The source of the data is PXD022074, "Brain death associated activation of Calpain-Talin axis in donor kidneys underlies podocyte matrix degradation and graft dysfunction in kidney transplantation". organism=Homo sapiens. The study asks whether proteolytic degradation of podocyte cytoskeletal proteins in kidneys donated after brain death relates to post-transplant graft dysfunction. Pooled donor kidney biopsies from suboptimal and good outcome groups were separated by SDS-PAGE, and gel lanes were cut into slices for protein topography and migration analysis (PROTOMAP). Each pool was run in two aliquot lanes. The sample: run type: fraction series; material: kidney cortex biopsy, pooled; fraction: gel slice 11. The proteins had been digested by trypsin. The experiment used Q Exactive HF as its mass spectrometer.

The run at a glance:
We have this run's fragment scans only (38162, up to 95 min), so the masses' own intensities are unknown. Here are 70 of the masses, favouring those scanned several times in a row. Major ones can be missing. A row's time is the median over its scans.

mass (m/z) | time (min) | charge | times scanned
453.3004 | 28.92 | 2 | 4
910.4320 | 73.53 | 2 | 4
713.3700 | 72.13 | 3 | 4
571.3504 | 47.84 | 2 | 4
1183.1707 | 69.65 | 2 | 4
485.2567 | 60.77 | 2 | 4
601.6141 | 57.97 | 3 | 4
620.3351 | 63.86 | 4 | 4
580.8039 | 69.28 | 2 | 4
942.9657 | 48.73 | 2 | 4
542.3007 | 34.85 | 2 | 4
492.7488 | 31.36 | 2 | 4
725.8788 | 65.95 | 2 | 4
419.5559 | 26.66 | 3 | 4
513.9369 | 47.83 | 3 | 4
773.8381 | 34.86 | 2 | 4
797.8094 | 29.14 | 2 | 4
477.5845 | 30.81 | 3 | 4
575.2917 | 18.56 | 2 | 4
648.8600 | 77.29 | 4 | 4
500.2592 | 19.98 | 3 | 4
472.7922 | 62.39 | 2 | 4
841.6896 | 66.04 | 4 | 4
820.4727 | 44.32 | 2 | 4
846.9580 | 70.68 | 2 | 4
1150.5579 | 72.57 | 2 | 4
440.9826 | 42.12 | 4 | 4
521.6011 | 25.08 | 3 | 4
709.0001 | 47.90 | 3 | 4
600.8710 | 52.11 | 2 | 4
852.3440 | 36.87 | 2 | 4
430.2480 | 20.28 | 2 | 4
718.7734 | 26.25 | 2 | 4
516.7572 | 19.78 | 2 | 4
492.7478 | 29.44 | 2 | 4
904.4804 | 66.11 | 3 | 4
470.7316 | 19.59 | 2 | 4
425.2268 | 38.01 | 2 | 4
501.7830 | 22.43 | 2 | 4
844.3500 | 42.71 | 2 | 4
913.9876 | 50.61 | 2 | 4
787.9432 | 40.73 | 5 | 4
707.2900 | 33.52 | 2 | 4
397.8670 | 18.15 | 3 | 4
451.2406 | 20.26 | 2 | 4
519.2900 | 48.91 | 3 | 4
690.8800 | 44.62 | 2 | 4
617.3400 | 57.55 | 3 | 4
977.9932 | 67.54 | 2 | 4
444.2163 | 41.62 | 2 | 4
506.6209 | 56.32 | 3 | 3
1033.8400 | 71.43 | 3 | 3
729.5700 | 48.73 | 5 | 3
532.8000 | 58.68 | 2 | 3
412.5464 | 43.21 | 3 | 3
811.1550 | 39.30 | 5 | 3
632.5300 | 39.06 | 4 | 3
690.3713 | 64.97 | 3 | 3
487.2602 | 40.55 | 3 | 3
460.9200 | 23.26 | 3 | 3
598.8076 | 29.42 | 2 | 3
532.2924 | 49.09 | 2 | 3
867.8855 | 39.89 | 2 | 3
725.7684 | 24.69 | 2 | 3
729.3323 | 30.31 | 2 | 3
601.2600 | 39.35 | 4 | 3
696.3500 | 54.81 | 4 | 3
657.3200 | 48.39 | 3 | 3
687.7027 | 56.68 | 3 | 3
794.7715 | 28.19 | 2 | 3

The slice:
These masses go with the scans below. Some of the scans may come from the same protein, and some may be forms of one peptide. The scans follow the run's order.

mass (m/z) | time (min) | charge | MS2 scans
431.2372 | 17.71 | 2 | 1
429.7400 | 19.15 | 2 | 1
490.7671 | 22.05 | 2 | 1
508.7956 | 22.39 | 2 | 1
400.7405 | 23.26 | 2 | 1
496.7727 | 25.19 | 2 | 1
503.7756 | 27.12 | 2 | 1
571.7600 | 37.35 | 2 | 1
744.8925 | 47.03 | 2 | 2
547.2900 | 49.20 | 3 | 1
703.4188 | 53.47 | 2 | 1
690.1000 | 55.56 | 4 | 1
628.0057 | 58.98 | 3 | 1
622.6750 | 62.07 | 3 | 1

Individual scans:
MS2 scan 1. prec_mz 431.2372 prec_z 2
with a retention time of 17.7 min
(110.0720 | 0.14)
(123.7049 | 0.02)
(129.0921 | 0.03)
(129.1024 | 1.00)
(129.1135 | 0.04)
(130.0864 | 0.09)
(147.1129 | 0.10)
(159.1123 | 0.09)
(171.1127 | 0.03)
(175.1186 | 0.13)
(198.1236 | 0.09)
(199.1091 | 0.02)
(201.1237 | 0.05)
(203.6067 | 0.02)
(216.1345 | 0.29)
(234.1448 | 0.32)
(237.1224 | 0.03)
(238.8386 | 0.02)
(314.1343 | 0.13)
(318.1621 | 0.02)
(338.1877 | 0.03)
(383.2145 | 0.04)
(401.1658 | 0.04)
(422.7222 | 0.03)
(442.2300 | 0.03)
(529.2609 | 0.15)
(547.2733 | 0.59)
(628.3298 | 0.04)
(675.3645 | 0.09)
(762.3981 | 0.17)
Ranking:
  VSKPTDSK (prob. 99%)
Source protein: Aspartate--tRNA ligase, mitochondrial (DARS2, Q6PI48)
Labelled peaks: 129.1024: y1-H2O, 547.2733: y5, 234.1448: y2, 216.1345: y2-H2O, 762.3981: y7, 529.2609: y5-H2O, 314.1343: int(PTD), 147.1129: y1, 159.1123: a2, 675.3645: y6, 130.0864: y1-NH3, 628.3298: b6, 401.1658: int(PTDS), 171.1127: int(PT-CO), 422.7222: p-NH3++, 442.2300: int(KPTD), 338.1877: y6++, 199.1091: int(PT)

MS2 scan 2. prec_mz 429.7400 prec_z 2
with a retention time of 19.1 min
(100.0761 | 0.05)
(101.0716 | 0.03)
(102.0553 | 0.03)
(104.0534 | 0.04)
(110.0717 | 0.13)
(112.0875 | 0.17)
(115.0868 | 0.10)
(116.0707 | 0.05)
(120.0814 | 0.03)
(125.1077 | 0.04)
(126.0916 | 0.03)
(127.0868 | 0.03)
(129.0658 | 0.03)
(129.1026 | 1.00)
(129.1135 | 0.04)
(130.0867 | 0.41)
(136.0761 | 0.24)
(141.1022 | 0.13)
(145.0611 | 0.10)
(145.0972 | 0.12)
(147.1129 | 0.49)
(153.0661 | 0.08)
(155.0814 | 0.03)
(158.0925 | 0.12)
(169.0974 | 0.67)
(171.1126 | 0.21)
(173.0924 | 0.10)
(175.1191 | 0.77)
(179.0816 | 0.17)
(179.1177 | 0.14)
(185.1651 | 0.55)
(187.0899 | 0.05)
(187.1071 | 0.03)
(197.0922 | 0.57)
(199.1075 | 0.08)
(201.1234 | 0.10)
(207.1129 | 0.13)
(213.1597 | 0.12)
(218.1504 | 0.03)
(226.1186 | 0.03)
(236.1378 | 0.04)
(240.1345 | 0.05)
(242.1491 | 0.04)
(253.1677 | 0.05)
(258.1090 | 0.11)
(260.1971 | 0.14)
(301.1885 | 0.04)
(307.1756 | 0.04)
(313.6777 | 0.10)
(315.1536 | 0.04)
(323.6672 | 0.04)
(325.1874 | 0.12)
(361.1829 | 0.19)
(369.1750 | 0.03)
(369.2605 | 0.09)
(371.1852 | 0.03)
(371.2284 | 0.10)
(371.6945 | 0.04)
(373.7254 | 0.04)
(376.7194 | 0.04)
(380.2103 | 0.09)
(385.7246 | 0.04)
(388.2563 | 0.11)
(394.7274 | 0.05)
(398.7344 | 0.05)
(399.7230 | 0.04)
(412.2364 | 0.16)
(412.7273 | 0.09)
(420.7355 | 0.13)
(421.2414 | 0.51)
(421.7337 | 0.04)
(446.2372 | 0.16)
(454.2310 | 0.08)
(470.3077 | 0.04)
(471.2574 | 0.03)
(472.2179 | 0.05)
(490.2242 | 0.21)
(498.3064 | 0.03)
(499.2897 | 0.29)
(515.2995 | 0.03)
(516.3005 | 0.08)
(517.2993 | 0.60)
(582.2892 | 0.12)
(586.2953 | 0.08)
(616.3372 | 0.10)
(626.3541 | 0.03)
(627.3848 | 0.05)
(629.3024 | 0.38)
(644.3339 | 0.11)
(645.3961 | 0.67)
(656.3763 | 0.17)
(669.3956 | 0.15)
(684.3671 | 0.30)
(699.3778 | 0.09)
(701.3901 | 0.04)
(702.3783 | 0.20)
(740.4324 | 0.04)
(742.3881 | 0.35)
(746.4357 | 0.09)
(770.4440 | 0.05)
Ranking:
  VLREGER (prob. 90%)
Source protein: Glutathione hydrolase 1 proenzyme (GGT1, P19440) (or a close relative)
Labelled peaks: 175.1191: y1, 185.1651: a2, 629.3024: y5-NH3, 742.3881: y6-NH3, 684.3671: b6, 490.2242: y4, 361.1829: y3, 112.0875: imm R-NH3, 656.3763: a6, 420.7355: p-H2O++, 158.0925: y1-NH3, 213.1597: b2, 380.2103: y6++, 369.2605: b3, 472.2179: y4-H2O, 371.6945: y6-NH3++, 470.3077: a4, 129.1135: imm R, 315.1536: y5-NH3++, 323.6672: y5++, 102.0553: imm E, 498.3064: b4

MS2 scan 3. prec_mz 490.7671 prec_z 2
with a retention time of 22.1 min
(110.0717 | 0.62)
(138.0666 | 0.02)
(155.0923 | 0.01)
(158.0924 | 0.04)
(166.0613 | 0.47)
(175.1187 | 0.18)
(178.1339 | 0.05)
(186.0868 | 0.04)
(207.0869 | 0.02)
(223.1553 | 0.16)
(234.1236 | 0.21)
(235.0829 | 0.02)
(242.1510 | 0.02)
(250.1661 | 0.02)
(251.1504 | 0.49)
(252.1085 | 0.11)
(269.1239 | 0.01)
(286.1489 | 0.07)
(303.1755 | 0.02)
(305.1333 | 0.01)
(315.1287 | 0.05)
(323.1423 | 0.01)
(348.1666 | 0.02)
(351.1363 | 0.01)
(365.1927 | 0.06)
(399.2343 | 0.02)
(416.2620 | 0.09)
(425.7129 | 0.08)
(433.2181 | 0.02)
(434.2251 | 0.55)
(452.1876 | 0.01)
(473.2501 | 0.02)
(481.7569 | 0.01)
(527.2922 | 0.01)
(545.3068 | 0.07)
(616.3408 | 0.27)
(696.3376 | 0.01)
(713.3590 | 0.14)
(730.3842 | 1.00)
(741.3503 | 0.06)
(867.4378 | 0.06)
Ranking:
  IHNAELQR (prob. 99%)
Source protein: Aspartate--tRNA ligase, mitochondrial (DARS2, Q6PI48)
Labelled peaks: 730.3842: y6, 110.0717: imm H, 434.2251: y7++, 251.1504: b2, 616.3408: y5, 175.1187: y1, 223.1553: a2, 713.3590: y6-NH3, 252.1085: int(HN), 416.2620: y3, 425.7129: y7-NH3++, 545.3068: y4, 286.1489: y2-NH3, 365.1927: b3, 867.4378: y7, 315.1287: int(NAE), 186.0868: int(NA), 158.0924: y1-NH3, 399.2343: y3-NH3, 303.1755: y2, 348.1666: b3-NH3, 242.1510: int(LQ), 527.2922: y4-H2O, 452.1876: int(HNAE), 481.7569: p-H2O++

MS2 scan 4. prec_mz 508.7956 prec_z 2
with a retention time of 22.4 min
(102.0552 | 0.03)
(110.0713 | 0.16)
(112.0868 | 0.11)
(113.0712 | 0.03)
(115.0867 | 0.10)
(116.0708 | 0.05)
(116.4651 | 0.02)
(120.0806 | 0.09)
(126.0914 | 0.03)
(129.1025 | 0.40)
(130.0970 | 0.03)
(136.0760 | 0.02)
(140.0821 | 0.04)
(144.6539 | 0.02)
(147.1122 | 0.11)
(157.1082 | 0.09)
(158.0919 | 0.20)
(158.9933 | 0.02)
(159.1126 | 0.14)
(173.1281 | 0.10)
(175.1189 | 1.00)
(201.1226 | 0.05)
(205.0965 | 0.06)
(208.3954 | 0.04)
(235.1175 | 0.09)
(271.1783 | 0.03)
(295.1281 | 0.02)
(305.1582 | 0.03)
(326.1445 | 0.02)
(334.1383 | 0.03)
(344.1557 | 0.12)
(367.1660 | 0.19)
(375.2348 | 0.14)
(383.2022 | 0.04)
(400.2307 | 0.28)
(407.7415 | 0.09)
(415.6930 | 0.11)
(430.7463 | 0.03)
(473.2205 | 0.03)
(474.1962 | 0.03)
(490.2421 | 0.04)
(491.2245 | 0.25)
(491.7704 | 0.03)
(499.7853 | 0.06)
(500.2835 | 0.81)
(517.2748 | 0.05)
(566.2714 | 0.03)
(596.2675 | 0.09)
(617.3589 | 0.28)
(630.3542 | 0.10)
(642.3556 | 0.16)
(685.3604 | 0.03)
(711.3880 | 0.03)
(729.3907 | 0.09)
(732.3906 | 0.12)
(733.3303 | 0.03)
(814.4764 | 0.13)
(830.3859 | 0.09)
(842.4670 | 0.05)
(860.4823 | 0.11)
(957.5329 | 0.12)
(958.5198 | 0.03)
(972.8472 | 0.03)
Ranking:
  RKDIESIR (prob. 99%)
Source protein: Aspartate--tRNA ligase, mitochondrial (DARS2, Q6PI48)
Labelled peaks: 175.1189: y1, 500.2835: p-NH3++, 617.3589: y5, 400.2307: b3, 158.0919: y1-NH3, 642.3556: b5, 375.2348: y3, 814.4764: a7, 732.3906: y6, 860.4823: y7, 112.0868: imm R-NH3, 173.1281: int(SI-CO), 157.1082: y1-H2O, 729.3907: b6, 499.7853: p-H2O++, 201.1226: int(SI), 842.4670: b7, 383.2022: b3-NH3, 711.3880: b6-H2O, 271.1783: y2-NH3, 102.0552: imm E, 430.7463: y7++

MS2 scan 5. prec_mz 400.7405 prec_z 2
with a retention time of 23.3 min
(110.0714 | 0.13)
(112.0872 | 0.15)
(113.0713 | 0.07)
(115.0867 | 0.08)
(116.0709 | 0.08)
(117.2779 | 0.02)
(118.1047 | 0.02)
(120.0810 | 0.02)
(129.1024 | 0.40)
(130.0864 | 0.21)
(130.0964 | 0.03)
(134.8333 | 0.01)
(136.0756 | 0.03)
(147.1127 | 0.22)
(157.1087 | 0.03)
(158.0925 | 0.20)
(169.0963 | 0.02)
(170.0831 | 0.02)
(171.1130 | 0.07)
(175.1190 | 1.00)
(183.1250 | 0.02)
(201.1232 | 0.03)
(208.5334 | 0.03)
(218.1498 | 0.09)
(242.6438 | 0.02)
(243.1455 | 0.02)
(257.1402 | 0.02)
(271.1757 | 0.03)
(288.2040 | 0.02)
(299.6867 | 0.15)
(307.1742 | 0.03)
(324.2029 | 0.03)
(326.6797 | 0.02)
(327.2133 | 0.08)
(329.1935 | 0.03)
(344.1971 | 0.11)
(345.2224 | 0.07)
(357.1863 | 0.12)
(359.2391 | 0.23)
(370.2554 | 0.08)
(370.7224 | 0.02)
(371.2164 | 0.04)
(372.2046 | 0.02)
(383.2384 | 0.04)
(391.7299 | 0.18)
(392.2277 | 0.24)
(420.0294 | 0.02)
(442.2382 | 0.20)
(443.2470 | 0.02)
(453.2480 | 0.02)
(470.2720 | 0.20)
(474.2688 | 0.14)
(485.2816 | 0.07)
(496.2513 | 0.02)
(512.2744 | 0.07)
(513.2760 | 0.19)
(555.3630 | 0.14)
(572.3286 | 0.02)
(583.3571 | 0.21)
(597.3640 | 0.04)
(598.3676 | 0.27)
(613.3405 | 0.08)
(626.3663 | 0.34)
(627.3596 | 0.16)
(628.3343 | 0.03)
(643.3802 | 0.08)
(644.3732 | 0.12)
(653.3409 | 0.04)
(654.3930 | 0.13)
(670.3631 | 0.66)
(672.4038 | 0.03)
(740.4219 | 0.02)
Ranking:
  IGRDALR (prob. 95%)
Source protein: Glutathione hydrolase 1 proenzyme (GGT1, P19440) (or a close relative)
Labelled peaks: 175.1190: y1, 670.3631: y6-NH3, 626.3663: b6, 598.3676: a6, 392.2277: p-NH3++, 359.2391: y3, 442.2382: b4, 158.0925: y1-NH3, 513.2760: b5, 391.7299: p-H2O++, 112.0872: imm R-NH3, 474.2688: y4, 344.1971: y6++, 613.3405: y5-NH3, 327.2133: b3, 171.1130: b2, 485.2816: a5, 307.1742: y5-NH3++, 271.1757: y2-NH3, 157.1087: y1-H2O, 288.2040: y2, 496.2513: b5-NH3, 257.1402: b5++

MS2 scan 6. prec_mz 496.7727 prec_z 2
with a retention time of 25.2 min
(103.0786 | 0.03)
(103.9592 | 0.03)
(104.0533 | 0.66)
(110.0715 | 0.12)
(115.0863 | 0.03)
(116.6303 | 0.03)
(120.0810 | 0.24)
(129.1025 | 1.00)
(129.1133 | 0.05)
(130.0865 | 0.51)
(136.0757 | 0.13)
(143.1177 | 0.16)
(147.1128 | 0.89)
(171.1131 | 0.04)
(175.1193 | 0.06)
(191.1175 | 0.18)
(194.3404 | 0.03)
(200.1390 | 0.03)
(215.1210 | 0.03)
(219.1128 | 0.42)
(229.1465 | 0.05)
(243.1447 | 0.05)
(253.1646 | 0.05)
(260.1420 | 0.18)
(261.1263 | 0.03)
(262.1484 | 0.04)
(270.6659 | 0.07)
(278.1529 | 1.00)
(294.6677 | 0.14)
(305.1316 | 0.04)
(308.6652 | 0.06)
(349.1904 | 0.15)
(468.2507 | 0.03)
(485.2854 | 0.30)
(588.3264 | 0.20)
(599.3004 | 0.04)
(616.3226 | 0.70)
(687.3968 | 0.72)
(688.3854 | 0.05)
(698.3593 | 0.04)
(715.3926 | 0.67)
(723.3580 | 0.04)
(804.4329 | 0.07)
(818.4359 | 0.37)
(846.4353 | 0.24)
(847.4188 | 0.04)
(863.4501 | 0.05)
Ranking:
  LRSQMVMK (prob. 99%)
Source protein: Aspartate--tRNA ligase, mitochondrial (DARS2, Q6PI48)
Labelled peaks: 278.1529: y2, 129.1025: y1-H2O, 147.1128: y1, 687.3968: a6, 616.3226: b5, 715.3926: b6, 104.0533: imm M, 130.0865: y1-NH3, 818.4359: a7, 485.2854: b4, 846.4353: b7, 588.3264: a5, 260.1420: y2-H2O, 349.1904: b6-H2O++, 308.6652: b5++, 253.1646: b2-NH3, 243.1447: b4++, 129.1133: imm R, 723.3580: y6, 698.3593: b6-NH3, 599.3004: b5-NH3, 261.1263: y2-NH3

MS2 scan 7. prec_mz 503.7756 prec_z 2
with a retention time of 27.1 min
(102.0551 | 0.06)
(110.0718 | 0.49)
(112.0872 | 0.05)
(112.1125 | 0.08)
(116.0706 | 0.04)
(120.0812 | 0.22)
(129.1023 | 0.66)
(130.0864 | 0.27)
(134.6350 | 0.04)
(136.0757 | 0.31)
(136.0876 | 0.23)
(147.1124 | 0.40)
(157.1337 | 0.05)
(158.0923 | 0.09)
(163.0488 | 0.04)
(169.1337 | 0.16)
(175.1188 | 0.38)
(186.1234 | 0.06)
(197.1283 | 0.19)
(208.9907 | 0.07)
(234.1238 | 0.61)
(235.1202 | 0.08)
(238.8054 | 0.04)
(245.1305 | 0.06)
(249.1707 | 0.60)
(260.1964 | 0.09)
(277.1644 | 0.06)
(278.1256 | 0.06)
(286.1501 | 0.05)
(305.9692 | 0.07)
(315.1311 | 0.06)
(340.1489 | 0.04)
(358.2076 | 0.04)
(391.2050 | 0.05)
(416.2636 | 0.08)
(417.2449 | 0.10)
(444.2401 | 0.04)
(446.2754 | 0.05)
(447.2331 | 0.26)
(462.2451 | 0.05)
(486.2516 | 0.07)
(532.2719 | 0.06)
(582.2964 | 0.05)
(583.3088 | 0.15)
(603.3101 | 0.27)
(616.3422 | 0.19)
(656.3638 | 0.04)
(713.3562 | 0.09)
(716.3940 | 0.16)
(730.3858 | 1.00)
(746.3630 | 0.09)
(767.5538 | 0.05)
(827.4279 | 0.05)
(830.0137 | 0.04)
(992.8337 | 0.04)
Compared with scan 3, the neutral mass is about 26.02 Da heavier. Recurring here: scan 3's y1, y3, y5 and y6. Moved by the same mass: that scan's b2 to 277.1644, b3 to 391.2050.
Ranking:
  [Delta:H(2)C(2)]-IHNAELQR (prob. 55%)
Source protein: Aspartate--tRNA ligase, mitochondrial (DARS2, Q6PI48), if the peptide is right
Labelled peaks: 730.3858: y6, 249.1707: a2, 110.0718: imm H, 175.1188: y1, 616.3422: y5, 158.0923: y1-NH3, 713.3562: y6-NH3, 112.1125: a1, 416.2636: y3, 102.0551: imm E, 277.1644: b2, 315.1311: int(NAE), 462.2451: b4, 286.1501: y2-NH3, 391.2050: b3, 112.0872: imm R-NH3, 444.2401: b4-H2O

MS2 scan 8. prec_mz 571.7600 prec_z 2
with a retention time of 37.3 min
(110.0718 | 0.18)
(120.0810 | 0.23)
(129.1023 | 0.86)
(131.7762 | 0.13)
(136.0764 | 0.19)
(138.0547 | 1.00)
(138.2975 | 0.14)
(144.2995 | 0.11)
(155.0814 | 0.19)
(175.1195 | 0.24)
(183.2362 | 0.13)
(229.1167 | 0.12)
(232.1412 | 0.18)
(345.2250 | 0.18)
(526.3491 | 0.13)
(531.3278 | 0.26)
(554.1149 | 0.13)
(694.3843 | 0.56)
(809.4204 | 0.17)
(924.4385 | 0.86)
Ranking:
  AM[Oxidation]DDYSVIGR (prob. 99%)
Source protein: Selenocysteine-specific elongation factor (EEFSEC, P57772)
Labelled peaks: 924.4385: y8, 694.3843: y6, 531.3278: y5, 175.1195: y1, 136.0764: imm Y, 155.0814: b2-CH4SO, 232.1412: y2, 345.2250: y3, 809.4204: y7

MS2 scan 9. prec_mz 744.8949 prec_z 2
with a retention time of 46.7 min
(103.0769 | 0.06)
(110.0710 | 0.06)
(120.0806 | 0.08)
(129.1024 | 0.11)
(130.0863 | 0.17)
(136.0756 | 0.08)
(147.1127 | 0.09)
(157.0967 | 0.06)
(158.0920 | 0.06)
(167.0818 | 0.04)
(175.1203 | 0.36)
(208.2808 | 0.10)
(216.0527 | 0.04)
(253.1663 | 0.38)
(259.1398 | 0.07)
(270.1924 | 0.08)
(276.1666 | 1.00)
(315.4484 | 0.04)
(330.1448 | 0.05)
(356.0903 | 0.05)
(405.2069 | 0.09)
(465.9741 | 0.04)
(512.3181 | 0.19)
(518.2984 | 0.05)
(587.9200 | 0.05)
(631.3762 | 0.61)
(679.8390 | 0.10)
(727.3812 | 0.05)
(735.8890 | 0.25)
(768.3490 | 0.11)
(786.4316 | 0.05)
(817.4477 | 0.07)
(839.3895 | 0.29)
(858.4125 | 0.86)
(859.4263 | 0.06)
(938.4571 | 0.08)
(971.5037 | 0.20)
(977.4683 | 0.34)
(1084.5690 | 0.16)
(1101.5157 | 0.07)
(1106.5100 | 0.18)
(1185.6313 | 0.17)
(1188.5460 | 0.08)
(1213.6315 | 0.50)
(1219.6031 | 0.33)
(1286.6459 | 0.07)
Ranking:
  LRLEC[Carbamidomethyl]ADLLETR (prob. 99%)
Source protein: Aspartate--tRNA ligase, mitochondrial (DARS2, Q6PI48)
Labelled peaks: 276.1666: y2, 858.4125: b7, 631.3762: y5, 1213.6315: b10, 253.1663: b2-NH3, 175.1203: y1, 977.4683: y8, 1219.6031: y10, 735.8890: p-H2O++, 971.5037: b8, 512.3181: b4, 1106.5100: y9, 1185.6313: a10, 1084.5690: b9, 679.8390: y11-NH3++, 405.2069: y3, 270.1924: b2, 259.1398: y2-NH3, 817.4477: y7, 158.0920: y1-NH3, 518.2984: y4

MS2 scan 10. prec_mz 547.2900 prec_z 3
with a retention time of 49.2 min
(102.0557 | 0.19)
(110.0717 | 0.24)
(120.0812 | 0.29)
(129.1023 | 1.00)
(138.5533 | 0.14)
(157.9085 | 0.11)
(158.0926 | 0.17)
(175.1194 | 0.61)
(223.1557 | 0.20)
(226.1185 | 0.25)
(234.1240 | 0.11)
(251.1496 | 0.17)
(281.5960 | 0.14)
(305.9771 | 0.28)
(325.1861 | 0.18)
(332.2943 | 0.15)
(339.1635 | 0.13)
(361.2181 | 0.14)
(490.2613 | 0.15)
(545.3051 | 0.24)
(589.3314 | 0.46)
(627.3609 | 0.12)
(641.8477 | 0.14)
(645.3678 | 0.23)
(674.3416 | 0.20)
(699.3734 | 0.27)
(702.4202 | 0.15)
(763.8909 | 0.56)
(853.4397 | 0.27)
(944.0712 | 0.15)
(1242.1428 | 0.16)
Ranking:
  IEDRLPELEQLER (prob. 90%)
Source protein: U3 small nucleolar RNA-associated protein 6 homolog (UTP6, Q9NYH9)
Labelled peaks: 175.1194: y1, 763.8909: y12++, 699.3734: y11++, 853.4397: b7, 545.3051: y4, 674.3416: y5, 102.0557: imm E, 158.0926: y1-NH3, 641.8477: y10++

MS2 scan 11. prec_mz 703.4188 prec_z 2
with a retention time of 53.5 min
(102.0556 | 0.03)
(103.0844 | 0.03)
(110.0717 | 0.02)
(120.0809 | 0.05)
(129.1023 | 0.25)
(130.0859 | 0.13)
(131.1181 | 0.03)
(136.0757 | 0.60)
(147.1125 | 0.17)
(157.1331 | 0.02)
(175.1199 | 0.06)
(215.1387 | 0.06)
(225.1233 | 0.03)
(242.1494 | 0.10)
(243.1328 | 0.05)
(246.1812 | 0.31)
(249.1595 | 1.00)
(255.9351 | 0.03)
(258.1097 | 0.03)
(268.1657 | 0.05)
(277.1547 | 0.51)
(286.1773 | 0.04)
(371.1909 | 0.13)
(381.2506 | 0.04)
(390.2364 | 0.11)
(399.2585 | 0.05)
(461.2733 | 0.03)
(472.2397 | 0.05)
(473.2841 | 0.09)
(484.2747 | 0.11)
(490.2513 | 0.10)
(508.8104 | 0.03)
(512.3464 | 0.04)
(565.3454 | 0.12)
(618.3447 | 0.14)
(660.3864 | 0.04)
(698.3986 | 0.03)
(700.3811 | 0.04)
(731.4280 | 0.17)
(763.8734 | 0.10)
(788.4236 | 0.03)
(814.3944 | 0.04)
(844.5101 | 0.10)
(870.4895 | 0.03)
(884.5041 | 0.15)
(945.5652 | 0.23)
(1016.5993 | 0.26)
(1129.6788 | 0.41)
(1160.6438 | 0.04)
Ranking:
  YILATLLKEDVK (prob. 99%)
Source protein: Aspartate--tRNA ligase, mitochondrial (DARS2, Q6PI48)
Labelled peaks: 249.1595: a2, 136.0757: imm Y, 277.1547: b2, 1129.6788: y10, 246.1812: y2, 1016.5993: y9, 129.1023: y1-H2O, 945.5652: y8, 731.4280: y6, 147.1125: y1, 618.3447: y5, 130.0859: y1-NH3, 565.3454: y10++, 390.2364: b3, 844.5101: y7, 490.2513: y4, 473.2841: y8++, 215.1387: int(TL), 268.1657: int(LAT-H2O), 472.2397: y4-H2O, 399.2585: int(ILAT), 286.1773: int(LAT), 1160.6438: b10, 461.2733: b4, 102.0556: imm E

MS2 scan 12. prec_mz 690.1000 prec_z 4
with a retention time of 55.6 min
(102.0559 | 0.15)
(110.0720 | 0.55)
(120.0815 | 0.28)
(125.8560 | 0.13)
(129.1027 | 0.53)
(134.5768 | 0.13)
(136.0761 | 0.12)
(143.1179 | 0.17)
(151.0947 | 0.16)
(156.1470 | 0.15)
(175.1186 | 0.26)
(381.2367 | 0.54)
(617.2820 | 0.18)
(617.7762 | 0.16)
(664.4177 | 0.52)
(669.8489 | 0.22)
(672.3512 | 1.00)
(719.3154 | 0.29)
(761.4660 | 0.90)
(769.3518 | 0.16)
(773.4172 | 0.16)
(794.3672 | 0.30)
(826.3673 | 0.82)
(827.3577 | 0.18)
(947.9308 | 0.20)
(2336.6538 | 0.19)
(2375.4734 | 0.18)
Ranking:
  M[Oxidation]REYLC[Carbamidomethyl]NLHGFVDIETPTLFKR as its M+2 isotope (prob. 85%)
Source protein: Aspartate--tRNA ligase, mitochondrial (DARS2, Q6PI48)
Labelled peaks: 761.4660: y6, 826.3673: b13++, 110.0720: imm H, 381.2367: y6++, 664.4177: y5, 719.3154: b11++, 120.0815: imm F, 175.1186: y1, 617.2820: b9++, 102.0559: imm E, 136.0761: imm Y

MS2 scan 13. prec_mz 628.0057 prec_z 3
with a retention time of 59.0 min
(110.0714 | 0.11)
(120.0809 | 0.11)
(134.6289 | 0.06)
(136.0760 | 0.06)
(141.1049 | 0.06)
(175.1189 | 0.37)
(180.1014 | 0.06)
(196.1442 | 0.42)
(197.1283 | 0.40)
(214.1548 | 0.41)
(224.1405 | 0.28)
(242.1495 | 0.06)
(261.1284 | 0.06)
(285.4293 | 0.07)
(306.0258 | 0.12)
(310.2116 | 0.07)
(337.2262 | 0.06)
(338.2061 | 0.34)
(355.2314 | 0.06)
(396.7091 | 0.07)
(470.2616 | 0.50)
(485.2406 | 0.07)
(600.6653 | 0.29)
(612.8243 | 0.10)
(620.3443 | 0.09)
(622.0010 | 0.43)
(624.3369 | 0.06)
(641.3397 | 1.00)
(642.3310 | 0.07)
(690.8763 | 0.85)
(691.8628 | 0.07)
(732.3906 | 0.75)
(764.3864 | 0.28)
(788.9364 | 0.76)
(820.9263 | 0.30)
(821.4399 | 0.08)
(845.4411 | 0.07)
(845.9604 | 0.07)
Ranking:
  QLLM[Oxidation]VGGLDRYFQVAR (prob. 99%)
Source protein: Aspartate--tRNA ligase, mitochondrial (DARS2, Q6PI48)
Labelled peaks: 641.3397: y11++, 690.8763: y12++, 732.3906: y13-CH4SO++, 470.2616: y7++, 622.0010: p-H2O+++, 214.1548: a2, 175.1189: y1, 338.2061: b3-NH3, 820.9263: y14++, 764.3864: y13++, 224.1405: b2-H2O, 120.0809: imm F, 612.8243: y10++, 620.3443: y5, 845.4411: b15-H2O++, 485.2406: b4-NH3, 355.2314: b3, 136.0760: imm Y, 337.2262: b3-H2O, 242.1495: b2

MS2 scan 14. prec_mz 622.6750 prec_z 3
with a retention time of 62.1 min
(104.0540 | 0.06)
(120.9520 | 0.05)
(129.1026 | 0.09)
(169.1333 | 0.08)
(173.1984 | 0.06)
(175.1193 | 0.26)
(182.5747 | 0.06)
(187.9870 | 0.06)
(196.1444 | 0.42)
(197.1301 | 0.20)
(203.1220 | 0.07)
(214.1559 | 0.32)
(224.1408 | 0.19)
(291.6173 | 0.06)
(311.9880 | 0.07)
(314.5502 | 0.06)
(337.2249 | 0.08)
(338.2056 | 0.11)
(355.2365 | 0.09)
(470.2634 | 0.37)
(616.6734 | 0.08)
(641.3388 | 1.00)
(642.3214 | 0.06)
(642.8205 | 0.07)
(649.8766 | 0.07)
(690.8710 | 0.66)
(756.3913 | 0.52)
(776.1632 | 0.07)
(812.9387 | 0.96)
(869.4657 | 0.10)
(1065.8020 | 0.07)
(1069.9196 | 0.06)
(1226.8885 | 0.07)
Compared with scan 13, this peptide measures about 15.99 Da lighter. Shared peaks include scan 13's b3, y1, y7++, y11++ and y12++. Moved by the same mass, divided by the ion's charge: that scan's y13++ to 756.3913, y14++ to 812.9387.
Ranking:
  QLLMVGGLDRYFQVAR (prob. 90%)
Source protein: Aspartate--tRNA ligase, mitochondrial (DARS2, Q6PI48)
Labelled peaks: 641.3388: y11++, 812.9387: y14++, 690.8710: y12++, 756.3913: y13++, 470.2634: y7++, 214.1559: a2, 175.1193: y1, 224.1408: b2-H2O, 338.2056: b3-NH3, 869.4657: y15++, 355.2365: b3, 616.6734: p-H2O+++, 337.2249: b3-H2O, 104.0540: imm M

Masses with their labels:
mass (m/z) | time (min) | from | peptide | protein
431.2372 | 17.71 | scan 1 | VSKPTDSK | DARS2
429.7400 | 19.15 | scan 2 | VLREGER | GGT1 (or a close relative)
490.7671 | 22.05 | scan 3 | IHNAELQR | DARS2
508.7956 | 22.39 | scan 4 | RKDIESIR | DARS2
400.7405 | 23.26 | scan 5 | IGRDALR | GGT1 (or a close relative)
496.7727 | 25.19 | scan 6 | LRSQMVMK | DARS2
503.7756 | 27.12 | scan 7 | [Delta:H(2)C(2)]-IHNAELQR (uncertain) | DARS2, if the peptide is right
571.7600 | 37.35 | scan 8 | AM[Oxidation]DDYSVIGR | EEFSEC
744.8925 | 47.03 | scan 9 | LRLEC[Carbamidomethyl]ADLLETR | DARS2
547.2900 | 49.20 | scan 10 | IEDRLPELEQLER | UTP6
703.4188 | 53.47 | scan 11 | YILATLLKEDVK | DARS2
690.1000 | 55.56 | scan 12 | M[Oxidation]REYLC[Carbamidomethyl]NLHGFVDIETPTLFKR as its M+2 isotope | DARS2
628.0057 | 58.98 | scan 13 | QLLM[Oxidation]VGGLDRYFQVAR | DARS2
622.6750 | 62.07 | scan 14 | QLLMVGGLDRYFQVAR | DARS2

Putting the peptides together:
- Scans 1, 3, 4, 6, 9, 11, 12, 13 and 14: 8 peptides of Aspartate--tRNA ligase, mitochondrial (DARS2, Q6PI48). These scans cover residues 189-218, 248-263, 381-388, 455-466, 543-562 and 633-640 of its 645 residues. Scan 7 may belong here too.
- Scans 2 and 5: 2 peptides of Glutathione hydrolase 1 proenzyme (GGT1, P19440). These scans cover residues 53-59 and 201-207 of its 569 residues. Each could also come from a close relative.